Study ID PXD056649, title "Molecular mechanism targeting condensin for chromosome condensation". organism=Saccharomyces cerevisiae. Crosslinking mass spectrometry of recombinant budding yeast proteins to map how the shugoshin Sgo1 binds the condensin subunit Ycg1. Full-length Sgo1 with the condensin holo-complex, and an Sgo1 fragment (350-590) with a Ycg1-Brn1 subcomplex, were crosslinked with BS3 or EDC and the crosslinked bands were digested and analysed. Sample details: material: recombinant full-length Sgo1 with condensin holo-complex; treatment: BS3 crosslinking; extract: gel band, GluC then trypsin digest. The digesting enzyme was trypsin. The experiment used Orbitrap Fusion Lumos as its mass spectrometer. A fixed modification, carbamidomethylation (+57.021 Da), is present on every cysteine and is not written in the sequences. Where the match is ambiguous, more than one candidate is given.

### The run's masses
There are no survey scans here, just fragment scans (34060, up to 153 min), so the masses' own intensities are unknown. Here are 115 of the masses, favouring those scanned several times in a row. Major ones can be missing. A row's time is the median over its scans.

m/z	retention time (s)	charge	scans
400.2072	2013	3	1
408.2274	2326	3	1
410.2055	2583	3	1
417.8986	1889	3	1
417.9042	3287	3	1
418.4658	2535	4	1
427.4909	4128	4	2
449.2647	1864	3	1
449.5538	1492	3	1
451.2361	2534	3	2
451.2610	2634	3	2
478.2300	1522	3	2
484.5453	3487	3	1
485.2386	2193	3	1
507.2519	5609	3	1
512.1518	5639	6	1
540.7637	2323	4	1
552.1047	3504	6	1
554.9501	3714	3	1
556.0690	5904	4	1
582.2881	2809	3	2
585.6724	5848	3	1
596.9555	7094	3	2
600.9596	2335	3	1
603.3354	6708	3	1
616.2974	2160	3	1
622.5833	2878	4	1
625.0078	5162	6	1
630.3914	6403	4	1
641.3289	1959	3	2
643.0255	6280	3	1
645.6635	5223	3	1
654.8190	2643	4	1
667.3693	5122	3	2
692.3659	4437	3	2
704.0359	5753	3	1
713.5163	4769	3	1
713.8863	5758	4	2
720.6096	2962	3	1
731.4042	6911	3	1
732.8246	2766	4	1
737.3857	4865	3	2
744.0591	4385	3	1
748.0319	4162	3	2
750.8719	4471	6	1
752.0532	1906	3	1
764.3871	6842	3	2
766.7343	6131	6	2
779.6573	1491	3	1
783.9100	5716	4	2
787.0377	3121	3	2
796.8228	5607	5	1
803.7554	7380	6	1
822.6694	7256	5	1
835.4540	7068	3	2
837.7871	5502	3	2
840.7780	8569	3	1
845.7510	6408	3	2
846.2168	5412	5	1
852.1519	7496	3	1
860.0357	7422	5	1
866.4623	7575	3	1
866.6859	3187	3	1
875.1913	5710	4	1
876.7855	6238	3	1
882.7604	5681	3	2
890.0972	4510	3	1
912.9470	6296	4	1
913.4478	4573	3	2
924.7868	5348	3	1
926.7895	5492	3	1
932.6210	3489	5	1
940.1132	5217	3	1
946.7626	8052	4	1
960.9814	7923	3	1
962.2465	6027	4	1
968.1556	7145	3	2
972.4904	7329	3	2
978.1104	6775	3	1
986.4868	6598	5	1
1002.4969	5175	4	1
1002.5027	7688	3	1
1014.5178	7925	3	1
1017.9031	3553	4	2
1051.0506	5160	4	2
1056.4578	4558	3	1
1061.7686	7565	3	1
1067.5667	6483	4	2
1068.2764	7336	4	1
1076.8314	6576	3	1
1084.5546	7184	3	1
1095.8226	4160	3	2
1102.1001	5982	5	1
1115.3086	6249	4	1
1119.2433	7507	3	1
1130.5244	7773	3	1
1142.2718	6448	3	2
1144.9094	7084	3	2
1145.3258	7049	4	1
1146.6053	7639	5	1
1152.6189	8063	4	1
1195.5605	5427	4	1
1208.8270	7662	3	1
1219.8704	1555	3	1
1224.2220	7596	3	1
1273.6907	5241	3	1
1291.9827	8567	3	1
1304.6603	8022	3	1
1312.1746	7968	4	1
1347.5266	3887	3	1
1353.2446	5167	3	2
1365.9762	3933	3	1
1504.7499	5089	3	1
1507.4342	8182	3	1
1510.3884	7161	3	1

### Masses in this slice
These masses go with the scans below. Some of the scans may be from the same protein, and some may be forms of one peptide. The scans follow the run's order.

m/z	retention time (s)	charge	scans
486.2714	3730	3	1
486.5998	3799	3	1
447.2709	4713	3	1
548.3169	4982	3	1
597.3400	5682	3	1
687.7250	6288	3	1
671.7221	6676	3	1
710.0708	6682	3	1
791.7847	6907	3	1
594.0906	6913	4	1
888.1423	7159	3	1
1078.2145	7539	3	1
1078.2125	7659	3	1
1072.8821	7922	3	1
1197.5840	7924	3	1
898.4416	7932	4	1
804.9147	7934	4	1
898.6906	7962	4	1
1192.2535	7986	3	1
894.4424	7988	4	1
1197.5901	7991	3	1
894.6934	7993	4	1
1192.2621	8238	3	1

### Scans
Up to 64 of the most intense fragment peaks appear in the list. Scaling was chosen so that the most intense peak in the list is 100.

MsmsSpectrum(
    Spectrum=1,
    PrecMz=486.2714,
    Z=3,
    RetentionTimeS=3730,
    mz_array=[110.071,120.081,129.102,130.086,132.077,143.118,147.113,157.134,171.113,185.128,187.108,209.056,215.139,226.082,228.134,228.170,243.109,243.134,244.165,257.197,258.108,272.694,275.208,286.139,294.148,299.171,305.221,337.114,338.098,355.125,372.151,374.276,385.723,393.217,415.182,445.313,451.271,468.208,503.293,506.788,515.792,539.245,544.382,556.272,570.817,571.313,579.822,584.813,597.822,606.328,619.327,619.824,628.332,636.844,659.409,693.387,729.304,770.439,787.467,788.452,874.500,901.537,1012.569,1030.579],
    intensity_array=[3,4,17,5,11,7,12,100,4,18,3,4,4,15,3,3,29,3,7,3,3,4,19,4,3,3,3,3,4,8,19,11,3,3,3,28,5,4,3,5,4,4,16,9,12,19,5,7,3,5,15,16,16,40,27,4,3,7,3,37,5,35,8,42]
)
Annotation:
mz,ion
147.113,y1 +K
275.208,y2 +K
374.276,y3 +V
445.313,y4 +A
544.382,y5 +V
272.694,y5 2+
659.409,y6 +D
788.452,y7 +E
901.537,y8 +L
451.271,y8 2+
1030.579,y9 +E
515.792,y9 2+
579.822,y10 2+ +Q
636.844,y11 2+ +N
693.387,y12 2+ +I
185.128,b2 +AI
299.171,b3 +N
556.272,b5 +QE
129.102,y1-H2O
130.086,y1-NH3
257.197,y2-H2O
770.439,y7-H2O
385.723,y7-H2O 2+
1012.569,y9-H2O
506.788,y9-H2O 2+
570.817,y10-H2O 2+
571.313,y10-NH3 2+
628.332,y11-NH3 2+
539.245,b5-NH3
157.134,a2
143.118,internal-VA-CO
171.113,internal-VA
215.139,internal-EL-CO
228.134,internal-IN
228.170,internal-VK
243.109,internal-NQ
243.134,internal-EL
258.108,internal-QE
286.139,internal-DVA
372.151,internal-NQE
415.182,internal-EDVA
Top hit: AINQELEDVAVKK (confident)
Protein: Condensin complex subunit 1 (YCS4, Q06156)

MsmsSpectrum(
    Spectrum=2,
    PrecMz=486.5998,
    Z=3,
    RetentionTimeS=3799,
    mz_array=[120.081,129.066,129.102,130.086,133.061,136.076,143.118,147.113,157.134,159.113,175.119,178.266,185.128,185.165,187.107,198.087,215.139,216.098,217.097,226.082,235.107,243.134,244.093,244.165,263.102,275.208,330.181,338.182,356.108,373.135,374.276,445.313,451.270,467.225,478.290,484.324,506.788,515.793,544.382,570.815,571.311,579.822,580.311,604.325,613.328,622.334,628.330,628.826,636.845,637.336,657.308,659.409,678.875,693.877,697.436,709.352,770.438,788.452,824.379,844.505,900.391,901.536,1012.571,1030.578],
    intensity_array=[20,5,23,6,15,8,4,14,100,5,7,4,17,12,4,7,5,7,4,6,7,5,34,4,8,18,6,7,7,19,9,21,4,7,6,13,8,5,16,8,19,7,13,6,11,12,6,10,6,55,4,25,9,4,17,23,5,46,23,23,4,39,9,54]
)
Relative to scan 1, this peptide measures about 0.99 Da heavier. The peaks in common include scan 1's y5, y6, y7, y8, y8 2+, y9, y9 2+ and y10 2+. Moved by the same mass, divided by the ion's charge: that scan's y11 2+ to 637.336, y12 2+ to 693.877.
Annotation:
mz,ion
147.113,y1 +K
275.208,y2 +K
374.276,y3 +V
445.313,y4 +A
544.382,y5 +V
659.409,y6 +D
788.452,y7 +E
901.536,y8 +L
451.270,y8 2+
1030.578,y9 +E
515.793,y9 2+
579.822,y10 2+ +Q
637.336,y11 2+ +N[Deamidated]
693.877,y12 2+ +I
185.128,b2 +AI
129.102,y1-H2O
130.086,y1-NH3
770.438,y7-H2O
1012.571,y9-H2O
506.788,y9-H2O 2+
570.815,y10-H2O 2+
571.311,y10-NH3 2+
628.330,y11-H2O 2+
628.826,y11-NH3 2+
157.134,a2
215.139,internal-EL-CO
216.098,internal-N[Deamidated]Q-CO
243.134,internal-EL
244.093,internal-N[Deamidated]Q
373.135,internal-N[Deamidated]QE
Top hit: AIN[Deamidated]QELEDVAVKK (probable); else AINQ[Deamidated]ELEDVAVKK (unlikely)
Localization is not certain.
Protein: Condensin complex subunit 1 (YCS4, Q06156)

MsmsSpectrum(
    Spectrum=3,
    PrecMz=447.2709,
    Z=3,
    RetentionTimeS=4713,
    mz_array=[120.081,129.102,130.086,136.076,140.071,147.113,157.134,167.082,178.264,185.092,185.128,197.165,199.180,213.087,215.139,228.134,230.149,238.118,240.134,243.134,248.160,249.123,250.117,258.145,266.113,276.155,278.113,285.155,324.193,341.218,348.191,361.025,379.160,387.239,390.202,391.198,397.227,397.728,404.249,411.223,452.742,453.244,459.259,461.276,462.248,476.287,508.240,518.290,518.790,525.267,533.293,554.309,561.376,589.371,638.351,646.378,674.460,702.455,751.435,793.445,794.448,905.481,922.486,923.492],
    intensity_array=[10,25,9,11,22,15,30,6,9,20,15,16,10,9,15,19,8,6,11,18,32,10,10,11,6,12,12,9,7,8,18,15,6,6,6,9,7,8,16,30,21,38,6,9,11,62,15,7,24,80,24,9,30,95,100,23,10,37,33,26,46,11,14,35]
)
Annotation:
mz,ion
147.113,y1 +K
248.160,y2 +T
411.223,y3 +Y
525.267,y4 +N
638.351,y5 +I
751.435,y6 +I
476.287,b4
589.371,b5 +I
702.455,b6 +I
129.102,y1-H2O
130.086,y1-NH3
230.149,y2-H2O
508.240,y4-NH3
387.239,b3-H2O
459.259,b4-NH3
561.376,a5
674.460,a6
157.134,internal-AI-CO
185.128,internal-AI
228.134,internal-IN
250.117,internal-NY-CO
278.113,internal-NY
341.218,internal-IIN
348.191,internal-LYA
379.160,internal-NYT
391.198,internal-INY
461.276,internal-LYAI
136.076,immonium Y
Top hit: KLYAIIINYTK (confident)
Protein: Condensin complex subunit 1 (YCS4, Q06156)
Likely interfering peptide: ETALEFLEKEK/3 at m/z 446.24, with y2 276.155, y3 404.249, y4 533.293, y5 646.378, y6 793.445, y7 922.486

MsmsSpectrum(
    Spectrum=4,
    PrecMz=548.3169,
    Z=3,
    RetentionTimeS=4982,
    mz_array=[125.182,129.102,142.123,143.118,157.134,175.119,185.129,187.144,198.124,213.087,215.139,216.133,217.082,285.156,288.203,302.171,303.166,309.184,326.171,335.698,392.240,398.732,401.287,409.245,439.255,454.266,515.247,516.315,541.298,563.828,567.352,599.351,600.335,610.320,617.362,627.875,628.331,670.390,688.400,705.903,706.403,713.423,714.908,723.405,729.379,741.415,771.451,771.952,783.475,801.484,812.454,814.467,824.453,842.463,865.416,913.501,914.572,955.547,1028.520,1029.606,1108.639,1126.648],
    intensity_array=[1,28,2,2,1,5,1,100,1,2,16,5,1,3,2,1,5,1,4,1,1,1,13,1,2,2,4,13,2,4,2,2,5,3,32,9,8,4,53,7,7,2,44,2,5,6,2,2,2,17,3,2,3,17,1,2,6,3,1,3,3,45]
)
Annotation:
mz,ion
175.119,y1 +R
288.203,y2 +I
401.287,y3 +L
516.315,y4 +D
617.362,y5 +T
309.184,y5 2+
688.400,y6 +A
801.484,y7 +L
914.572,y8 +I
1126.648,y10 +PD
563.828,y10 2+
627.875,y11 2+ +K
714.908,y13 2+ +SS
771.451,y14 2+ +I
215.139,b2 +TI
302.171,b3 +S
729.379,b7
842.463,b8 +I
955.547,b9 +L
599.351,y5-H2O
600.335,y5-NH3
670.390,y6-H2O
335.698,y6-H2O 2+
783.475,y7-H2O
392.240,y7-H2O 2+
1108.639,y10-H2O
705.903,y13-H2O 2+
824.453,b8-H2O
187.144,a2
814.467,a8
157.134,internal-LA-CO
185.129,internal-LA
198.124,internal-SK-H2O
213.087,internal-PD
216.133,internal-SK
217.082,internal-TD
285.156,internal-SSK-H2O
303.166,internal-SSK
326.171,internal-PDI
439.255,internal-PDIL
454.266,internal-KPDI
706.403,y13-H2O 2+ M+1
771.952,y14 2+ M+1
Top hit: TISSKPDILATDLIR (confident)
Protein: Condensin complex subunit 1 (YCS4, Q06156)

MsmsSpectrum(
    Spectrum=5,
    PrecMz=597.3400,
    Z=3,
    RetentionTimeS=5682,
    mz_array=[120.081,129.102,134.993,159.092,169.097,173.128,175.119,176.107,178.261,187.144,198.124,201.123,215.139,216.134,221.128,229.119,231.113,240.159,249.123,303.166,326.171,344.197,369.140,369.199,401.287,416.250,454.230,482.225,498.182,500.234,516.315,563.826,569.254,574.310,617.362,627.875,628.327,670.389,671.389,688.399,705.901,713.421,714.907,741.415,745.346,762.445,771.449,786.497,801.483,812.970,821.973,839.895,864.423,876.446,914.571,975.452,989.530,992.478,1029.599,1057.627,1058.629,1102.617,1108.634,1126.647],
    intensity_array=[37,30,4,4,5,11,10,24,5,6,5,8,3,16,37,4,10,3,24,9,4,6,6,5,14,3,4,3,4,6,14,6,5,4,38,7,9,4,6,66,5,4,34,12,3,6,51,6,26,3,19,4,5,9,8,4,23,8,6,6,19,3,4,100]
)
Against scan 4, this peptide measures about 147.07 Da heavier. Shared peaks include scan 4's y6, y7, y8, y10, y10 2+, y11 2+, y13 2+ and y14 2+. Moved by the same mass: that scan's b7 to 876.446 (b8 here), b8 to 989.530 (b9 here), b9 to 1102.617 (b10 here).
Annotation:
mz,ion
175.119,y1 +R
401.287,y3 +LI
516.315,y4 +D
617.362,y5 +T
688.399,y6 +A
801.483,y7 +L
914.571,y8 +I
1029.599,y9 +D
1126.647,y10 +P
563.826,y10 2+
627.875,y11 2+ +K
671.389,y12 2+ +S
714.907,y13 2+ +S
771.449,y14 2+ +I
821.973,y15 2+ +T
249.123,b2 +FT
876.446,b8
989.530,b9 +I
1102.617,b10 +L
670.389,y6-H2O
1108.634,y10-H2O
705.901,y13-H2O 2+
762.445,y14-H2O 2+
812.970,y15-H2O 2+
231.113,b2-H2O
344.197,b3-H2O
221.128,a2
173.128,internal-IS-CO
187.144,internal-TI-CO
198.124,internal-SK-H2O
201.123,internal-IS
215.139,internal-TI
216.134,internal-SK
229.119,internal-DI
303.166,internal-SSK
326.171,internal-PDI
416.250,internal-ISSK
120.081,immonium F
Top hit: FTISSKPDILATDLIR (confident)
Protein: Condensin complex subunit 1 (YCS4, Q06156)

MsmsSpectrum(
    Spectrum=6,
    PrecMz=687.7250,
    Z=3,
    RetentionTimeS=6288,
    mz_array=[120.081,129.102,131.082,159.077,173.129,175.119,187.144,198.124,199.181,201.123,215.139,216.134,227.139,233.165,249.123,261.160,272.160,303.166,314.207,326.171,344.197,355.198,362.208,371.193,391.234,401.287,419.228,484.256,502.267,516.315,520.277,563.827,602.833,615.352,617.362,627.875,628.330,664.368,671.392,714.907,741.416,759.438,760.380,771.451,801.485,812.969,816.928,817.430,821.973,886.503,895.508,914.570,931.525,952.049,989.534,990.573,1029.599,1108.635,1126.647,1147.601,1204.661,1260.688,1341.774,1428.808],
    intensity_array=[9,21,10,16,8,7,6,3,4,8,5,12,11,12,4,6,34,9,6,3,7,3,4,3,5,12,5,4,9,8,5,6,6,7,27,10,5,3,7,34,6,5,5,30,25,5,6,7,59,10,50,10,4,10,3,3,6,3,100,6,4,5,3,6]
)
Compared with scan 5, the neutral mass is about 271.15 Da heavier. Shared peaks include that scan's y9, y10, y10 2+, y11 2+, y12 2+, y13 2+, y14 2+ and y15 2+. Shifted by that mass: that scan's b2 to 520.277 (b5 here), b8 to 1147.601 (b11 here), b9 to 1260.688 (b12 here).
Annotation:
mz,ion
175.119,y1 +R
401.287,y3 +LI
516.315,y4 +D
617.362,y5 +T
801.485,y7 +LA
914.570,y8 +I
1029.599,y9 +D
1126.647,y10 +P
563.827,y10 2+
627.875,y11 2+ +K
1341.774,y12 +S
671.392,y12 2+
1428.808,y13 +S
714.907,y13 2+
771.451,y14 2+ +I
821.973,y15 2+ +T
895.508,y16 2+ +F
952.049,y17 2+ +L
159.077,b2 +SA
272.160,b3 +L
419.228,b4 +F
520.277,b5 +T
1147.601,b11
1260.688,b12 +I
1108.635,y10-H2O
812.969,y15-H2O 2+
886.503,y16-H2O 2+
502.267,b5-H2O
615.352,b6-H2O
131.082,a2
391.234,a4
173.129,internal-IS-CO
187.144,internal-TI-CO
198.124,internal-SK-H2O
201.123,internal-IS
215.139,internal-TI
216.134,internal-SK
233.165,internal-LF-CO
249.123,internal-FT
261.160,internal-LF
303.166,internal-SSK
326.171,internal-PDI
344.197,internal-LFT-H2O
362.208,internal-LFT
120.081,immonium F
Top hit: SALFTISSKPDILATDLIR (confident)
Protein: Condensin complex subunit 1 (YCS4, Q06156)

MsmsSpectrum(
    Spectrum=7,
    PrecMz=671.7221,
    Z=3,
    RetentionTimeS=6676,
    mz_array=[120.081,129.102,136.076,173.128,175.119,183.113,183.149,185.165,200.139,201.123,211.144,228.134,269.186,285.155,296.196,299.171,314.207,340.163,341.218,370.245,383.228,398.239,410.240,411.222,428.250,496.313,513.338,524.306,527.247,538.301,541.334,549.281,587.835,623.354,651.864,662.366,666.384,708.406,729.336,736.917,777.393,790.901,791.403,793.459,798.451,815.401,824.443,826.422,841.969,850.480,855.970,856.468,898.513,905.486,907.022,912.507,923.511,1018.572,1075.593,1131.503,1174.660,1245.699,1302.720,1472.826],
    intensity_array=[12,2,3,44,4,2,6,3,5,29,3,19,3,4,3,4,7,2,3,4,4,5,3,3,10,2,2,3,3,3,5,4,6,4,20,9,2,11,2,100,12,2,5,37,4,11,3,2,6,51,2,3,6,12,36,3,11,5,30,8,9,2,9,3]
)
Annotation:
mz,ion
175.119,y1 +R
549.281,y4 +TLC
662.366,y5 +L
777.393,y6 +D
905.486,y7 +K
1018.572,y8 +L
1075.593,y9 +G
538.301,y9 2+
1174.660,y10 +V
587.835,y10 2+
1245.699,y11 +A
623.354,y11 2+
1302.720,y12 +G
651.864,y12 2+
708.406,y13 2+ +L
1472.826,y14 +G
736.917,y14 2+
793.459,y15 2+ +I
850.480,y16 2+ +N
907.022,y17 2+ +L
201.123,b2 +SL
314.207,b3 +L
428.250,b4 +N
541.334,b5 +I
841.969,y16-NH3 2+
898.513,y17-NH3 2+
183.113,b2-H2O
296.196,b3-H2O
410.240,b4-H2O
411.222,b4-NH3
524.306,b5-NH3
173.128,a2
513.338,a5
200.139,internal-LN-CO
228.134,internal-LN
285.155,internal-NIG
299.171,internal-GLGA
341.218,internal-LLN
398.239,internal-LNIG
Top hit: SLLNIGLGAVGLKDLTLCR (confident)
Protein: Condensin complex subunit 1 (YCS4, Q06156)

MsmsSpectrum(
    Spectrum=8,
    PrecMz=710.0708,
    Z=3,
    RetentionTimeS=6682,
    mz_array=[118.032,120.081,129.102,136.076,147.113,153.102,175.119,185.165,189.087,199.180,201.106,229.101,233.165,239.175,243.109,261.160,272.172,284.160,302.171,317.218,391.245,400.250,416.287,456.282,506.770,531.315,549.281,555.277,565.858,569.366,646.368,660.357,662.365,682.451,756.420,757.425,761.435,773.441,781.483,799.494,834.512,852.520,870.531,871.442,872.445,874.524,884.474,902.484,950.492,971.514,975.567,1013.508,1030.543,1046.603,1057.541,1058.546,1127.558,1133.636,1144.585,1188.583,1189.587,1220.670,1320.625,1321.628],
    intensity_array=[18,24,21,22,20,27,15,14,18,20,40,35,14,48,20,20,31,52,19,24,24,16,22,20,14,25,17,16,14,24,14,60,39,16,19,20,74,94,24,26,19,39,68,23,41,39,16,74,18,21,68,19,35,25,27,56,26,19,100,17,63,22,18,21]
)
Annotation:
mz,ion
147.113,y1 +K
317.218,y3 +AV
416.287,y4 +V
531.315,y5 +D
660.357,y6 +E
773.441,y7 +L
902.484,y8 +E
1030.543,y9 +Q
1144.585,y10 +N
129.102,y1-H2O
756.420,y7-NH3
884.474,y8-H2O
1013.508,y9-NH3
506.770,y9-H2O 2+
1127.558,y10-NH3
284.160,internal-STI-H2O
302.171,internal-STI
Top hit: RSTIITKAINQELEDVAVK (confident)
Protein: Condensin complex subunit 1 (YCS4, Q06156)

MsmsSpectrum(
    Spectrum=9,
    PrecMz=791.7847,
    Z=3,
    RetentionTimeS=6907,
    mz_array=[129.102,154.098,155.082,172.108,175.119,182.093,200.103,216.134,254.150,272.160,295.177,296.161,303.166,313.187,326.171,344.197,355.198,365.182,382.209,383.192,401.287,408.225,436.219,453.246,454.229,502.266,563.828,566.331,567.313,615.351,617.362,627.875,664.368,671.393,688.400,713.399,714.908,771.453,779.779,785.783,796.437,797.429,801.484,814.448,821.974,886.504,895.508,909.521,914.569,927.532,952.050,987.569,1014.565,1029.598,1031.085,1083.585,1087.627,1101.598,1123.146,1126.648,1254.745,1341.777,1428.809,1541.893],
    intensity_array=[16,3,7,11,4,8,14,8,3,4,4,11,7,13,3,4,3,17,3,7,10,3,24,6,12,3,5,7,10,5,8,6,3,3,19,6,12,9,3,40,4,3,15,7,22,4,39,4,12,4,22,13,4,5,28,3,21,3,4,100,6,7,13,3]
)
Relative to scan 6, the neutral mass is about 312.18 Da heavier. Recurring here: that scan's y12, y12 2+, y13, y13 2+, y14 2+, y15 2+, y16 2+ and y17 2+.
Annotation:
mz,ion
175.119,y1 +R
401.287,y3 +LI
617.362,y5 +TD
688.400,y6 +A
801.484,y7 +L
914.569,y8 +I
1029.598,y9 +D
1126.648,y10 +P
563.828,y10 2+
1254.745,y11 +K
627.875,y11 2+
1341.777,y12 +S
671.393,y12 2+
1428.809,y13 +S
714.908,y13 2+
1541.893,y14 +I
771.453,y14 2+
821.974,y15 2+ +T
895.508,y16 2+ +F
952.050,y17 2+ +L
987.569,y18 2+ +A
1031.085,y19 2+ +S
1087.627,y20 2+ +L
1123.146,y21 2+ +A
200.103,b2 +QA
313.187,b3 +L
886.504,y16-H2O 2+
182.093,b2-H2O
295.177,b3-H2O
296.161,b3-NH3
382.209,b4-H2O
383.192,b4-NH3
453.246,b5-H2O
454.229,b5-NH3
566.331,b6-H2O
567.313,b6-NH3
713.399,b7-H2O
814.448,b8-H2O
927.532,b9-H2O
1014.565,b10-H2O
1101.598,b11-H2O
615.351,b12-H2O 2+
664.368,b13-NH3 2+
172.108,a2
785.783,p-H2O 3+
216.134,internal-SK
254.150,internal-ALS-H2O
272.160,internal-ALS
303.166,internal-SSK
326.171,internal-PDI
Top hit: QALSALFTISSKPDILATDLIR (confident)
Protein: Condensin complex subunit 1 (YCS4, Q06156)

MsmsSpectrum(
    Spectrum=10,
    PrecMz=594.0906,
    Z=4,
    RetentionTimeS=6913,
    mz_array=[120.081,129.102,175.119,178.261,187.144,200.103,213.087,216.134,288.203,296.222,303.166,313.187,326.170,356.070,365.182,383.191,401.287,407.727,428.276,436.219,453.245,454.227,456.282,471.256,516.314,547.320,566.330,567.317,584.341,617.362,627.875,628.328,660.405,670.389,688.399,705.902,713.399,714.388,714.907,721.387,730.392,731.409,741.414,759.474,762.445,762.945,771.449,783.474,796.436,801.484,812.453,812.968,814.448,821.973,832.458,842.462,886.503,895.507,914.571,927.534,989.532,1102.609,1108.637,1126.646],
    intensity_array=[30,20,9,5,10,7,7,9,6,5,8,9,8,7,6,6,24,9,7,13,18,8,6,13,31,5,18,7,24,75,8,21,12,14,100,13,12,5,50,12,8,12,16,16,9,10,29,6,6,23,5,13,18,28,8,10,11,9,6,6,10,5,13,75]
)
The same neutral mass as scan 9, at another charge and at about the same time. Recurring here: scan 9's y7, y8, y10, y11 2+, y13 2+, y14 2+, y15 2+ and y16 2+.
Annotation:
mz,ion
175.119,y1 +R
288.203,y2 +I
401.287,y3 +L
516.314,y4 +D
617.362,y5 +T
688.399,y6 +A
801.484,y7 +L
914.571,y8 +I
1126.646,y10 +PD
627.875,y11 2+ +K
714.907,y13 2+ +SS
771.449,y14 2+ +I
821.973,y15 2+ +T
895.507,y16 2+ +F
200.103,b2 +QA
313.187,b3 +L
471.256,b5 +SA
584.341,b6 +L
731.409,b7 +F
832.458,b8 +T
730.392,b14 2+
670.389,y6-H2O
783.474,y7-H2O
1108.637,y10-H2O
705.902,y13-H2O 2+
762.445,y14-H2O 2+
812.968,y15-H2O 2+
886.503,y16-H2O 2+
383.191,b4-NH3
453.245,b5-H2O
454.227,b5-NH3
566.330,b6-H2O
567.317,b6-NH3
713.399,b7-H2O
714.388,b7-NH3
814.448,b8-H2O
927.534,b9-H2O
721.387,b14-H2O 2+
213.087,internal-PD
216.134,internal-SK
303.166,internal-SSK
326.170,internal-PDI
120.081,immonium F
762.945,y14-H2O 2+ M+1
Top hit: QALSALFTISSKPDILATDLIR (confident)
Protein: Condensin complex subunit 1 (YCS4, Q06156)

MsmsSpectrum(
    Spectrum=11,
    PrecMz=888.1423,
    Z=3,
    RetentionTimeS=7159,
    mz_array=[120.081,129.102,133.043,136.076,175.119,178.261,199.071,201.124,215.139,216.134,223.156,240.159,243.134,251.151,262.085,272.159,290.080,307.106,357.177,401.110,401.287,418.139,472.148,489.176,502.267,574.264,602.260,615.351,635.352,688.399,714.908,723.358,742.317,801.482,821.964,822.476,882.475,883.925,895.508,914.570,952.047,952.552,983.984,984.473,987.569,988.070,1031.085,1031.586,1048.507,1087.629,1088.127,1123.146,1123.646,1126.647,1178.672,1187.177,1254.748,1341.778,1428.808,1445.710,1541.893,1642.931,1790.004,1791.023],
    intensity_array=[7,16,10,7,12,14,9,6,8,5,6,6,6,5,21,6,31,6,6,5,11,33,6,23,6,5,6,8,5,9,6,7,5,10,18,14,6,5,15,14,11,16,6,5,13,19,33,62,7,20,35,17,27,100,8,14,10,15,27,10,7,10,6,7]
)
Against scan 10, the neutral mass is about 289.07 Da heavier. Recurring here: that scan's y1, y3, y6, y7, y8, y10, y13 2+ and y16 2+. Shifted by that mass: that scan's b2 to 489.176 (b4 here), b3 to 602.260 (b5 here).
Annotation:
mz,ion
175.119,y1 +R
401.287,y3 +LI
688.399,y6 +ATD
801.482,y7 +L
914.570,y8 +I
1126.647,y10 +PD
1254.748,y11 +K
1341.778,y12 +S
1428.808,y13 +S
714.908,y13 2+
1541.893,y14 +I
1642.931,y15 +T
1790.004,y16 +F
895.508,y16 2+
952.047,y17 2+ +L
987.569,y18 2+ +A
1031.085,y19 2+ +S
1087.629,y20 2+ +L
1123.146,y21 2+ +A
1187.177,y22 2+ +Q
290.080,b2 +CE
418.139,b3 +Q
489.176,b4 +A
602.260,b5 +L
1178.672,y22-NH3 2+
401.110,b3-NH3
472.148,b4-NH3
742.317,b7-H2O
133.043,a1
262.085,a2
574.264,a5
882.475,p-NH3 3+
201.124,internal-LS
215.139,internal-TI
216.134,internal-SK
272.159,internal-ALS
120.081,immonium F
952.552,y17 2+ M+1
988.070,y18 2+ M+1
1031.586,y19 2+ M+1
1088.127,y20 2+ M+1
1123.646,y21 2+ M+1
Top hit: CEQALSALFTISSKPDILATDLIR (confident)
Protein: Condensin complex subunit 1 (YCS4, Q06156)

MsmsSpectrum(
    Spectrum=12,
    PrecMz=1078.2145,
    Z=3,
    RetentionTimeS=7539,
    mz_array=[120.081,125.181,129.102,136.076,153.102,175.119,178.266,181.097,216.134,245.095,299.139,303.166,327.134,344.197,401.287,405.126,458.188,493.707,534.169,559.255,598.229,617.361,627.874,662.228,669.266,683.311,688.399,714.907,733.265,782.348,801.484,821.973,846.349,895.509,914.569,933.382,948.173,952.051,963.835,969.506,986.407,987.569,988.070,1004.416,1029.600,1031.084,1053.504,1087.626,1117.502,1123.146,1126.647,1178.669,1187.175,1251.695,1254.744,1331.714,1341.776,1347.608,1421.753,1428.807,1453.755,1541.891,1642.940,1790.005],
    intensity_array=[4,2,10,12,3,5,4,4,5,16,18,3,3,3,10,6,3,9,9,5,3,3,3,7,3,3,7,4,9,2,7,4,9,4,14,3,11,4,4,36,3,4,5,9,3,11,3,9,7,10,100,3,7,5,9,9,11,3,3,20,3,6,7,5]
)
Relative to scan 11, the neutral mass is about 570.22 Da heavier. The peaks in common include that scan's y16, y16 2+, y17 2+, y18 2+, y19 2+, y20 2+, y21 2+ and y22 2+.
Annotation:
mz,ion
175.119,y1 +R
401.287,y3 +LI
617.361,y5 +TD
688.399,y6 +A
801.484,y7 +L
914.569,y8 +I
1029.600,y9 +D
1126.647,y10 +P
1254.744,y11 +K
627.874,y11 2+
1341.776,y12 +S
1428.807,y13 +S
714.907,y13 2+
1541.891,y14 +I
1642.940,y15 +T
821.973,y15 2+
1790.005,y16 +F
895.509,y16 2+
952.051,y17 2+ +L
987.569,y18 2+ +A
1031.084,y19 2+ +S
1087.626,y20 2+ +L
1123.146,y21 2+ +A
1187.175,y22 2+ +Q
1251.695,y23 2+ +E
1331.714,y24 2+ +C
1453.755,y26 2+ +PM[Oxidation]
969.506,y26 3+
327.134,b2 +YY
1178.669,y22-NH3 2+
1421.753,y26-CH4SO 2+
299.139,a2
216.134,internal-SK
245.095,internal-PM[Oxidation]
303.166,internal-SSK
405.126,internal-PM[Oxidation]C
534.169,internal-PM[Oxidation]CE
662.228,internal-PM[Oxidation]CEQ
733.265,internal-PM[Oxidation]CEQA
120.081,immonium F
136.076,immonium Y
988.070,y18 2+ M+1
Top hit: YYPM[Oxidation]CEQALSALFTISSKPDILATDLIR (confident)
Protein: Condensin complex subunit 1 (YCS4, Q06156)

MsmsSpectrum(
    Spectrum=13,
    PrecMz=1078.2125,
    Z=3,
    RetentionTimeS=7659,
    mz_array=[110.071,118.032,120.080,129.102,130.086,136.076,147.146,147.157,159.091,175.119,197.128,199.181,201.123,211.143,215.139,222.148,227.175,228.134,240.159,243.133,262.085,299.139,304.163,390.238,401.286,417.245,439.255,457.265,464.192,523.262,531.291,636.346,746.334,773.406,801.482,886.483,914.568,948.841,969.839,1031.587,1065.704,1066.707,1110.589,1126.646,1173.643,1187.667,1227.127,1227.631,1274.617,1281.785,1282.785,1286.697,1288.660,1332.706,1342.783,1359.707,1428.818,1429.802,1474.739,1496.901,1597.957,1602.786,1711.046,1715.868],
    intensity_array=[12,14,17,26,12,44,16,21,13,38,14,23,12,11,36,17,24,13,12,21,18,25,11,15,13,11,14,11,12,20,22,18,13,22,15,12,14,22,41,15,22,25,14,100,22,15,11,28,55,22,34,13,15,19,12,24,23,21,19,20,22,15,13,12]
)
Same precursor as scan 12, but 2 min later. Shared peaks include that scan's y1, y3, y7, y8 and y10.
Annotation:
mz,ion
175.119,y1 +R
401.286,y3 +LI
801.482,y7
914.568,y8 +I
1126.646,y10 +PD
299.139,a2
439.255,internal-PDIL
120.080,immonium F
136.076,immonium Y
Top hit: YYPM[Oxidation]CEQALSALFTISSKPDILATDLIR (possible)
Protein: Condensin complex subunit 1 (YCS4, Q06156), if the peptide is right

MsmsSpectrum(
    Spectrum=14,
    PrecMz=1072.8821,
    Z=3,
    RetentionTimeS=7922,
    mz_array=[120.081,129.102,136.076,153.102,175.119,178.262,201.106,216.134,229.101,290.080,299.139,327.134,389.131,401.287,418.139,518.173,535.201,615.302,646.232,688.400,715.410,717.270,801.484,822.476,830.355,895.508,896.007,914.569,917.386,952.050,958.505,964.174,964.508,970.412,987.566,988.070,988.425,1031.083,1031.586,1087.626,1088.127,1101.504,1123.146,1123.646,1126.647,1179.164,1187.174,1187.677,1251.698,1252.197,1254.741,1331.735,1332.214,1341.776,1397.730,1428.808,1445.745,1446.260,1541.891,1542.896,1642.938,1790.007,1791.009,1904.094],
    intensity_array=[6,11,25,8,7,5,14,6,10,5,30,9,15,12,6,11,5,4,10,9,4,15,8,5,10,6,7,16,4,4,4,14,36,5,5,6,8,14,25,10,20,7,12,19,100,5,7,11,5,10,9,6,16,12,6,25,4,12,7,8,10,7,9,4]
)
Compared with scan 12, the neutral mass is about 16.00 Da lighter. The peaks in common include scan 12's y16 2+, y17 2+, y18 2+, y19 2+, y20 2+, y21 2+, y22 2+ and y23 2+. Shifted by that mass, divided by the ion's charge: scan 12's y26 2+ to 1445.745, y26 3+ to 964.174.
Annotation:
mz,ion
175.119,y1 +R
401.287,y3 +LI
688.400,y6 +ATD
801.484,y7 +L
914.569,y8 +I
1126.647,y10 +PD
1254.741,y11 +K
1341.776,y12 +S
1428.808,y13 +S
1541.891,y14 +I
1642.938,y15 +T
1790.007,y16 +F
895.508,y16 2+
952.050,y17 2+ +L
987.566,y18 2+ +A
1031.083,y19 2+ +S
1087.626,y20 2+ +L
1123.146,y21 2+ +A
1187.174,y22 2+ +Q
1251.698,y23 2+ +E
1445.745,y26 2+ +PMC
964.174,y26 3+
327.134,b2 +YY
299.139,a2
201.106,internal-PM-CO
216.134,internal-SK
229.101,internal-PM
290.080,internal-CE
389.131,internal-PMC
418.139,internal-CEQ
518.173,internal-PMCE
646.232,internal-PMCEQ
717.270,internal-PMCEQA
120.081,immonium F
136.076,immonium Y
896.007,y16 2+ M+1
964.508,y26 3+ M+1
988.070,y18 2+ M+1
1031.586,y19 2+ M+1
1088.127,y20 2+ M+1
1123.646,y21 2+ M+1
1187.677,y22 2+ M+1
1252.197,y23 2+ M+1
1542.896,y14 M+1
1791.009,y16 M+1
Top hit: YYPMCEQALSALFTISSKPDILATDLIR (confident)
Protein: Condensin complex subunit 1 (YCS4, Q06156)

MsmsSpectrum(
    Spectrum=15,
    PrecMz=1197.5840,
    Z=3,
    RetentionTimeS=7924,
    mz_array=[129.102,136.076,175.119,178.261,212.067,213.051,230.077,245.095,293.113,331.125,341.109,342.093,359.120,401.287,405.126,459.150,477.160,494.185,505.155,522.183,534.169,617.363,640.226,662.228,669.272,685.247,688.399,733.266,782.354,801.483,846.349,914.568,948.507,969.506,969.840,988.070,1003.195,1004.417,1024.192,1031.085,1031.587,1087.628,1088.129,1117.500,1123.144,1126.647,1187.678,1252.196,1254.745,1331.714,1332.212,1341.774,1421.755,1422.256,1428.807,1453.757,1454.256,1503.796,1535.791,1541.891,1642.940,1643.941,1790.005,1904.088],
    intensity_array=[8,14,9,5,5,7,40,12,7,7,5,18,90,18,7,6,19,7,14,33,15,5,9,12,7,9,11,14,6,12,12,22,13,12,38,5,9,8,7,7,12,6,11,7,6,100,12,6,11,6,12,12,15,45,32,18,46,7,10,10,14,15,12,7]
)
Relative to scan 12, this peptide measures about 358.11 Da heavier. Recurring here: scan 12's y14, y15, y16, y19 2+, y20 2+, y21 2+, y24 2+ and y26 2+. Shifted by that mass: that scan's b2 to 685.247 (b5 here).
Annotation:
mz,ion
175.119,y1 +R
401.287,y3 +LI
617.363,y5 +TD
688.399,y6 +A
801.483,y7 +L
914.568,y8 +I
1126.647,y10 +PD
1254.745,y11 +K
1341.774,y12 +S
1428.807,y13 +S
1541.891,y14 +I
1642.940,y15 +T
1790.005,y16 +F
1031.085,y19 2+ +SAL
1087.628,y20 2+ +L
1123.144,y21 2+ +A
1331.714,y24 2+ +CEQ
1453.757,y26 2+ +PM[Oxidation]
230.077,b2 +DN
359.120,b3 +E
522.183,b4 +Y
685.247,b5 +Y
1421.755,y26-CH4SO 2+
212.067,b2-H2O
213.051,b2-NH3
341.109,b3-H2O
342.093,b3-NH3
505.155,b4-NH3
331.125,a3
494.185,a4
245.095,internal-PM[Oxidation]
293.113,internal-EY
405.126,internal-PM[Oxidation]C
534.169,internal-PM[Oxidation]CE
662.228,internal-PM[Oxidation]CEQ
733.266,internal-PM[Oxidation]CEQA
136.076,immonium Y
1031.587,y19 2+ M+1
1088.129,y20 2+ M+1
1332.212,y24 2+ M+1
1422.256,y26-CH4SO 2+ M+1
1454.256,y26 2+ M+1
1643.941,y15 M+1
Top hit: DNEYYPM[Oxidation]CEQALSALFTISSKPDILATDLIR (confident)
Protein: Condensin complex subunit 1 (YCS4, Q06156)

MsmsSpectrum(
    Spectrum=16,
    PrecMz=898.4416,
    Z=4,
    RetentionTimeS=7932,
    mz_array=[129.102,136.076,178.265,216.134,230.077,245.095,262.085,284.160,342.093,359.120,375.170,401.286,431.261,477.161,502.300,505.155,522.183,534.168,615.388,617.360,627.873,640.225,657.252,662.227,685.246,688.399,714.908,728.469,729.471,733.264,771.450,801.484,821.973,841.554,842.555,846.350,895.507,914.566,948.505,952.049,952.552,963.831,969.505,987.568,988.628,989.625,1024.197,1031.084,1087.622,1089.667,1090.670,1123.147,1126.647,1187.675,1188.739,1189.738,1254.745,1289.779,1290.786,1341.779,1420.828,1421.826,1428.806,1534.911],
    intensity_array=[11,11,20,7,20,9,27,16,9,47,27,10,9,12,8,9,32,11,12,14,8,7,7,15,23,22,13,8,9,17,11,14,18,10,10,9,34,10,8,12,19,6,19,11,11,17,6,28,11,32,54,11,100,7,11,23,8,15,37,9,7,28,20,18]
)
Same neutral mass as scan 15, at another charge and at about the same time. Shared peaks include that scan's y8, y10, y11, y12, y13, y19 2+, y20 2+ and y21 2+.
Annotation:
mz,ion
401.286,y3 +LIR
617.360,y5 +TD
688.399,y6 +A
801.484,y7 +L
914.566,y8 +I
1126.647,y10 +PD
1254.745,y11 +K
627.873,y11 2+
1341.779,y12 +S
1428.806,y13 +S
714.908,y13 2+
771.450,y14 2+ +I
821.973,y15 2+ +T
895.507,y16 2+ +F
952.049,y17 2+ +L
987.568,y18 2+ +A
1031.084,y19 2+ +S
1087.622,y20 2+ +L
1123.147,y21 2+ +A
969.505,y26 3+
230.077,b2 +DN
359.120,b3 +E
522.183,b4 +Y
685.246,b5 +Y
342.093,b3-NH3
505.155,b4-NH3
657.252,a5
216.134,internal-SK
245.095,internal-PM[Oxidation]
534.168,internal-PM[Oxidation]CE
662.227,internal-PM[Oxidation]CEQ
733.264,internal-PM[Oxidation]CEQA
136.076,immonium Y
952.552,y17 2+ M+1
Top hit: DNEYYPM[Oxidation]CEQALSALFTISSKPDILATDLIR (confident)
Protein: Condensin complex subunit 1 (YCS4, Q06156)

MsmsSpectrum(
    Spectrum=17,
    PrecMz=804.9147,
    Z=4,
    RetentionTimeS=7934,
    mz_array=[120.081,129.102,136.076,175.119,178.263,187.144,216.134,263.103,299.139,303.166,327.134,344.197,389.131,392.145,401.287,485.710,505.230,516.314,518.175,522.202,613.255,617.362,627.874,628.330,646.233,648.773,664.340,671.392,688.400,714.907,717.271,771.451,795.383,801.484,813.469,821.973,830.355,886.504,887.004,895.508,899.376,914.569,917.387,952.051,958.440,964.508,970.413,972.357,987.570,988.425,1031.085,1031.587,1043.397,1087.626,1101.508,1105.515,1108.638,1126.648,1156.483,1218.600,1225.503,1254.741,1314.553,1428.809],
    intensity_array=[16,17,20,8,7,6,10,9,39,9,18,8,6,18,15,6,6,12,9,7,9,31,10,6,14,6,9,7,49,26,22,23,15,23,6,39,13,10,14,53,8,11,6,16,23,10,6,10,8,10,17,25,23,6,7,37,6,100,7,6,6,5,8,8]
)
Same neutral mass as scan 14, at another charge and at about the same time. Shared peaks include that scan's y10, y11, y13, y16 2+, y17 2+, y18 2+, y19 2+ and y20 2+.
Annotation:
mz,ion
175.119,y1 +R
401.287,y3 +LI
516.314,y4 +D
617.362,y5 +T
688.400,y6 +A
801.484,y7 +L
914.569,y8 +I
1126.648,y10 +PD
1254.741,y11 +K
627.874,y11 2+
671.392,y12 2+ +S
1428.809,y13 +S
714.907,y13 2+
771.451,y14 2+ +I
821.973,y15 2+ +T
895.508,y16 2+ +F
952.051,y17 2+ +L
987.570,y18 2+ +A
1031.085,y19 2+ +S
1087.626,y20 2+ +L
327.134,b2 +YY
972.357,b7
1043.397,b8 +A
1156.483,b9 +L
1314.553,b11 +SA
1108.638,y10-H2O
886.504,y16-H2O 2+
1225.503,b10-H2O
299.139,a2
216.134,internal-SK
303.166,internal-SSK
389.131,internal-PMC
518.175,internal-PMCE
646.233,internal-PMCEQ
717.271,internal-PMCEQA
120.081,immonium F
136.076,immonium Y
887.004,y16-H2O 2+ M+1
1031.587,y19 2+ M+1
Top hit: YYPMCEQALSALFTISSKPDILATDLIR (confident)
Protein: Condensin complex subunit 1 (YCS4, Q06156)

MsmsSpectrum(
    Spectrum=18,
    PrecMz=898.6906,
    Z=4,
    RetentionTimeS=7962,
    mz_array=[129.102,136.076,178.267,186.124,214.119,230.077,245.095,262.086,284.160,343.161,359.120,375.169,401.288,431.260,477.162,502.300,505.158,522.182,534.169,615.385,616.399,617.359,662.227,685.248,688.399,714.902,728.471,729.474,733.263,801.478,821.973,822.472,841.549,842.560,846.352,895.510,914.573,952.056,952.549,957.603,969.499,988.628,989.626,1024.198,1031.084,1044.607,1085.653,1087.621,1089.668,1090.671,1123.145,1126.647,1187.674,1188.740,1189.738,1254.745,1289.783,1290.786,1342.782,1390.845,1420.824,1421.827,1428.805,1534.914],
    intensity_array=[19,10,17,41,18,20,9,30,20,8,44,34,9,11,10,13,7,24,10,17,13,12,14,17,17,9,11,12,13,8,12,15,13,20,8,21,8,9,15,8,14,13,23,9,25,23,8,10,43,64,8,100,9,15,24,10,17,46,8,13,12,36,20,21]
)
Annotation:
mz,ion
401.288,y3 +LIR
617.359,y5 +TD
688.399,y6 +A
801.478,y7 +L
914.573,y8 +I
1126.647,y10 +PD
1254.745,y11 +K
1428.805,y13 +SS
714.902,y13 2+
821.973,y15 2+ +TI
895.510,y16 2+ +F
952.056,y17 2+ +L
1031.084,y19 2+ +SA
1087.621,y20 2+ +L
1123.145,y21 2+ +A
969.499,y26 3+
230.077,b2 +DN
359.120,b3 +E
522.182,b4 +Y
685.248,b5 +Y
505.158,b4-NH3
534.169,internal-PM[Oxidation]CE
662.227,internal-PM[Oxidation]CEQ
733.263,internal-PM[Oxidation]CEQA
136.076,immonium Y
822.472,y15 2+ M+1
952.549,y17 2+ M+1
Top hit: DNEYYPM[Oxidation]CEQALSALFTISSKPDILATDLIR at M+1 (confident)
Protein: Condensin complex subunit 1 (YCS4, Q06156)

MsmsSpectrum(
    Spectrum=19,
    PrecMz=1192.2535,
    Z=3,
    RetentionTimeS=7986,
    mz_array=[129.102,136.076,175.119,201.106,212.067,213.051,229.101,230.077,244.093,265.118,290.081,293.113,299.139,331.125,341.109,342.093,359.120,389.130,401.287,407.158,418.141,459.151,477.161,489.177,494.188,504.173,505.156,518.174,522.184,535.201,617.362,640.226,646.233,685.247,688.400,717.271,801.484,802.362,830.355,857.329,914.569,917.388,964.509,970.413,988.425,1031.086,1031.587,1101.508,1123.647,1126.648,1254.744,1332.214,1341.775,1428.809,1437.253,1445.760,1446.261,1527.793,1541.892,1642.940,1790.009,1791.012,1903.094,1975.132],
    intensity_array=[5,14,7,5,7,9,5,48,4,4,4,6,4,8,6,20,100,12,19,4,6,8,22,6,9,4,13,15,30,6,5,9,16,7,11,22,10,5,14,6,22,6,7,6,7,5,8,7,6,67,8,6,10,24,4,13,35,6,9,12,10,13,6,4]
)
Relative to scan 15, this peptide measures about 15.99 Da lighter. The peaks in common include scan 15's y10, y11, y12, y13, y14, y15, y16 and y19 2+. Shifted by that mass, divided by the ion's charge: scan 15's y26 2+ to 1445.760.
Annotation:
mz,ion
175.119,y1 +R
401.287,y3 +LI
617.362,y5 +TD
688.400,y6 +A
801.484,y7 +L
914.569,y8 +I
1126.648,y10 +PD
1254.744,y11 +K
1341.775,y12 +S
1428.809,y13 +S
1541.892,y14 +I
1642.940,y15 +T
1790.009,y16 +F
1903.094,y17 +L
1031.086,y19 2+ +SA
1445.760,y26 2+
230.077,b2 +DN
359.120,b3 +E
522.184,b4 +Y
685.247,b5 +Y
1437.253,y26-NH3 2+
212.067,b2-H2O
213.051,b2-NH3
341.109,b3-H2O
342.093,b3-NH3
504.173,b4-H2O
505.156,b4-NH3
331.125,a3
494.188,a4
201.106,internal-PM-CO
229.101,internal-PM
244.093,internal-NE
265.118,internal-EY-CO
290.081,internal-CE
293.113,internal-EY
389.130,internal-PMC
407.158,internal-NEY
418.141,internal-CEQ
489.177,internal-CEQA
518.174,internal-PMCE
646.233,internal-PMCEQ
717.271,internal-PMCEQA
136.076,immonium Y
1031.587,y19 2+ M+1
1446.261,y26 2+ M+1
1791.012,y16 M+1
Top hit: DNEYYPMCEQALSALFTISSKPDILATDLIR (confident)
Protein: Condensin complex subunit 1 (YCS4, Q06156)

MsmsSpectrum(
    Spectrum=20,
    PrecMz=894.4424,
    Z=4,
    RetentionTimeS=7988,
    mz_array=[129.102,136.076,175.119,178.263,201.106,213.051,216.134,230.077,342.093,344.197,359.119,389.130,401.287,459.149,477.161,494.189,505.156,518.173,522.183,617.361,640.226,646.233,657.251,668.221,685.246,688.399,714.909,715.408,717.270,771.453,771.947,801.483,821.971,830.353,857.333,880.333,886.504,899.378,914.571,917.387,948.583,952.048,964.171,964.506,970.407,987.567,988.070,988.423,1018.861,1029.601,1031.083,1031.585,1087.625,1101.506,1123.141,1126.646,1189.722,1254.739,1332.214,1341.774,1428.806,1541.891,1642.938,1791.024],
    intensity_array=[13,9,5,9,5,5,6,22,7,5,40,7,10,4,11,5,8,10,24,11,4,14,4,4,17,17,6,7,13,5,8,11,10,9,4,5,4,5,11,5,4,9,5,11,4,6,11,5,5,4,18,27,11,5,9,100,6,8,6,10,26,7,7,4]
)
Same neutral mass as scan 19, in a different charge state and at about the same time. The peaks in common include scan 19's y8, y10, y11, y12, y13, y14, y15 and y19 2+.
Annotation:
mz,ion
175.119,y1 +R
401.287,y3 +LI
617.361,y5 +TD
688.399,y6 +A
801.483,y7 +L
914.571,y8 +I
1029.601,y9 +D
1126.646,y10 +P
1254.739,y11 +K
1341.774,y12 +S
1428.806,y13 +S
714.909,y13 2+
1541.891,y14 +I
771.453,y14 2+
1642.938,y15 +T
821.971,y15 2+
952.048,y17 2+ +LF
987.567,y18 2+ +A
1031.083,y19 2+ +S
1087.625,y20 2+ +L
1123.141,y21 2+ +A
964.171,y26 3+
230.077,b2 +DN
359.119,b3 +E
522.183,b4 +Y
685.246,b5 +Y
886.504,y16-H2O 2+
213.051,b2-NH3
342.093,b3-NH3
505.156,b4-NH3
668.221,b5-NH3
494.189,a4
657.251,a5
216.134,internal-SK
389.130,internal-PMC
518.173,internal-PMCE
646.233,internal-PMCEQ
717.270,internal-PMCEQA
136.076,immonium Y
715.408,y13 2+ M+1
964.506,y26 3+ M+1
988.070,y18 2+ M+1
1031.585,y19 2+ M+1
Top hit: DNEYYPMCEQALSALFTISSKPDILATDLIR (confident)
Protein: Condensin complex subunit 1 (YCS4, Q06156)

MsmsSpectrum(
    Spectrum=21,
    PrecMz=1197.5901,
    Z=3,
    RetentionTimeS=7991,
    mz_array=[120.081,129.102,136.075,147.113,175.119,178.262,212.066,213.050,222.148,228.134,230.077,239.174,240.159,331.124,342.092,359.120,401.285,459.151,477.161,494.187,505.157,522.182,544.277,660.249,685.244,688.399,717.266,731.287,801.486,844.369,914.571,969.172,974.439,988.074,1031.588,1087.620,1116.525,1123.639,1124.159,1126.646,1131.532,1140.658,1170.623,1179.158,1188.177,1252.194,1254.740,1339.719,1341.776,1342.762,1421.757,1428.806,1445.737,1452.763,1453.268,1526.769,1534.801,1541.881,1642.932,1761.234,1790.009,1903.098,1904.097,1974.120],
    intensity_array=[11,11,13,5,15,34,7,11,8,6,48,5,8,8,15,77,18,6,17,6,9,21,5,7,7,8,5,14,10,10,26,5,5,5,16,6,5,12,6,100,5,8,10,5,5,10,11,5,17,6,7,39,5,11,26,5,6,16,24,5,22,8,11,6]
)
Same neutral mass as scan 16, at another charge. Recurring here: that scan's y6, y7, y8, y10, y11, y12, y13 and y20 2+.
Annotation:
mz,ion
175.119,y1 +R
401.285,y3 +LI
688.399,y6 +ATD
801.486,y7 +L
914.571,y8 +I
1126.646,y10 +PD
1254.740,y11 +K
1341.776,y12 +S
1428.806,y13 +S
1541.881,y14 +I
1642.932,y15 +T
1790.009,y16 +F
1903.098,y17 +L
1974.120,y18 +A
1087.620,y20 2+ +LS
230.077,b2 +DN
359.120,b3 +E
522.182,b4 +Y
685.244,b5 +Y
1526.769,y27-NH3 2+
212.066,b2-H2O
213.050,b2-NH3
342.092,b3-NH3
505.157,b4-NH3
331.124,a3
494.187,a4
120.081,immonium F
136.075,immonium Y
1904.097,y17 M+1
Top hit: DNEYYPM[Oxidation]CEQALSALFTISSKPDILATDLIR (confident)
Protein: Condensin complex subunit 1 (YCS4, Q06156)

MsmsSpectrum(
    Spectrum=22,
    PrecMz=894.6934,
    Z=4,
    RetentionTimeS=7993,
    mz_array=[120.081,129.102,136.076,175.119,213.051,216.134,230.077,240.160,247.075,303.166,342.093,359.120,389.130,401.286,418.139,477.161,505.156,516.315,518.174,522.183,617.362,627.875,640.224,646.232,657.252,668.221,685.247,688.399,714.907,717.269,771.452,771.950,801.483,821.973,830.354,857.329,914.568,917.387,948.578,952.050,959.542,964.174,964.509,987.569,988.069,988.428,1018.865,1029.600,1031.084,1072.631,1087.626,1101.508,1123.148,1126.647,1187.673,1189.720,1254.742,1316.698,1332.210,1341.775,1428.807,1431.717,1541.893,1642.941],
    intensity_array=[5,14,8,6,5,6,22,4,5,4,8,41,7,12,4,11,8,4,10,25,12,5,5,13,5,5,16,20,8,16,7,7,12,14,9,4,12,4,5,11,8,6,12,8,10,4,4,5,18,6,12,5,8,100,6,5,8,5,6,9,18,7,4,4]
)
Annotation:
mz,ion
175.119,y1 +R
401.286,y3 +LI
516.315,y4 +D
617.362,y5 +T
688.399,y6 +A
801.483,y7 +L
914.568,y8 +I
1029.600,y9 +D
1126.647,y10 +P
1254.742,y11 +K
627.875,y11 2+
1341.775,y12 +S
1428.807,y13 +S
714.907,y13 2+
1541.893,y14 +I
771.452,y14 2+
1642.941,y15 +T
821.973,y15 2+
952.050,y17 2+ +LF
987.569,y18 2+ +A
1031.084,y19 2+ +S
1087.626,y20 2+ +L
1123.148,y21 2+ +A
964.174,y26 3+
230.077,b2 +DN
359.120,b3 +E
522.183,b4 +Y
685.247,b5 +Y
213.051,b2-NH3
342.093,b3-NH3
505.156,b4-NH3
668.221,b5-NH3
657.252,a5
216.134,internal-SK
303.166,internal-SSK
389.130,internal-PMC
418.139,internal-CEQ
518.174,internal-PMCE
646.232,internal-PMCEQ
717.269,internal-PMCEQA
120.081,immonium F
136.076,immonium Y
771.950,y14 2+ M+1
964.509,y26 3+ M+1
988.069,y18 2+ M+1
Top hit: DNEYYPMCEQALSALFTISSKPDILATDLIR at M+1 (confident)
Protein: Condensin complex subunit 1 (YCS4, Q06156)

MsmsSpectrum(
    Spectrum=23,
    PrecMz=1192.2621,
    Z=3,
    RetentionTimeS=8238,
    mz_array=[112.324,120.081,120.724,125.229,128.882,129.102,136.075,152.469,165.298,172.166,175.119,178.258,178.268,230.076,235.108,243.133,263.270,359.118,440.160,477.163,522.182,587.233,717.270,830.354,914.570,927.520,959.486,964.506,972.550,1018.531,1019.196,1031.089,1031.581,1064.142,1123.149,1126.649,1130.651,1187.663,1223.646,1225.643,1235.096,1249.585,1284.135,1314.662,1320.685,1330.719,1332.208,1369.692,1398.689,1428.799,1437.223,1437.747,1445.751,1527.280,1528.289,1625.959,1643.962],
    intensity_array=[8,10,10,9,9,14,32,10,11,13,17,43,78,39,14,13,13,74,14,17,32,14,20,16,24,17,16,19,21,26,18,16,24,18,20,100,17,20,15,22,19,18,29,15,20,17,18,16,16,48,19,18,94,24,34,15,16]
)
Same neutral mass as scan 20, in a different charge state, but 4 min later. Recurring here: that scan's b3, b4, y1, y8, y10, y13, y19 2+ and y21 2+.
Annotation:
mz,ion
175.119,y1 +R
914.570,y8
1126.649,y10 +PD
1428.799,y13 +SSK
1031.089,y19 2+
1123.149,y21 2+ +AL
1445.751,y26 2+
1527.280,y27 2+ +Y
230.076,b2 +DN
359.118,b3 +E
522.182,b4 +Y
1437.223,y26-NH3 2+
717.270,internal-PMCEQA
120.081,immonium F
136.075,immonium Y
Top hit: DNEYYPMCEQALSALFTISSKPDILATDLIR (probable)
Protein: Condensin complex subunit 1 (YCS4, Q06156)

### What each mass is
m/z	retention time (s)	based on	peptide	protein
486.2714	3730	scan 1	AINQELEDVAVKK	YCS4
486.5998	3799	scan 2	AIN[Deamidated]QELEDVAVKK (site uncertain)	YCS4
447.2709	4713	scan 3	KLYAIIINYTK	YCS4
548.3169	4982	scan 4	TISSKPDILATDLIR	YCS4
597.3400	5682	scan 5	FTISSKPDILATDLIR	YCS4
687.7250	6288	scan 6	SALFTISSKPDILATDLIR	YCS4
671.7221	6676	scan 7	SLLNIGLGAVGLKDLTLCR	YCS4
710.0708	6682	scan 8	RSTIITKAINQELEDVAVK	YCS4
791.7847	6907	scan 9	QALSALFTISSKPDILATDLIR	YCS4
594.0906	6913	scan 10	QALSALFTISSKPDILATDLIR	YCS4
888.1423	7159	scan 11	CEQALSALFTISSKPDILATDLIR	YCS4
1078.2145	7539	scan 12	YYPM[Oxidation]CEQALSALFTISSKPDILATDLIR	YCS4
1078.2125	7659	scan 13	YYPM[Oxidation]CEQALSALFTISSKPDILATDLIR (uncertain)	YCS4, if the peptide is right
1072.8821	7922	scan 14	YYPMCEQALSALFTISSKPDILATDLIR	YCS4
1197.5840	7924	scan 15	DNEYYPM[Oxidation]CEQALSALFTISSKPDILATDLIR	YCS4
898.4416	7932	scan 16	DNEYYPM[Oxidation]CEQALSALFTISSKPDILATDLIR	YCS4
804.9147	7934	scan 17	YYPMCEQALSALFTISSKPDILATDLIR	YCS4
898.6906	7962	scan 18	DNEYYPM[Oxidation]CEQALSALFTISSKPDILATDLIR at M+1	YCS4
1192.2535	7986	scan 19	DNEYYPMCEQALSALFTISSKPDILATDLIR	YCS4
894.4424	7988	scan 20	DNEYYPMCEQALSALFTISSKPDILATDLIR	YCS4
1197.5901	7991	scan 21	DNEYYPM[Oxidation]CEQALSALFTISSKPDILATDLIR	YCS4
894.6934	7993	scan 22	DNEYYPMCEQALSALFTISSKPDILATDLIR at M+1	YCS4
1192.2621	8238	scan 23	DNEYYPMCEQALSALFTISSKPDILATDLIR	YCS4

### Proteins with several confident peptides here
- Scans 1, 2, 3, 4, 5, 6, 7, 8, 9, 10, 11, 12, 14, 15, 16, 17, 18, 19, 20, 21, 22 and 23: 11 peptides of Condensin complex subunit 1 (YCS4, Q06156). These scans cover residues 724-742 and 755-815 of its 1176 residues. Scan 13 may belong here too.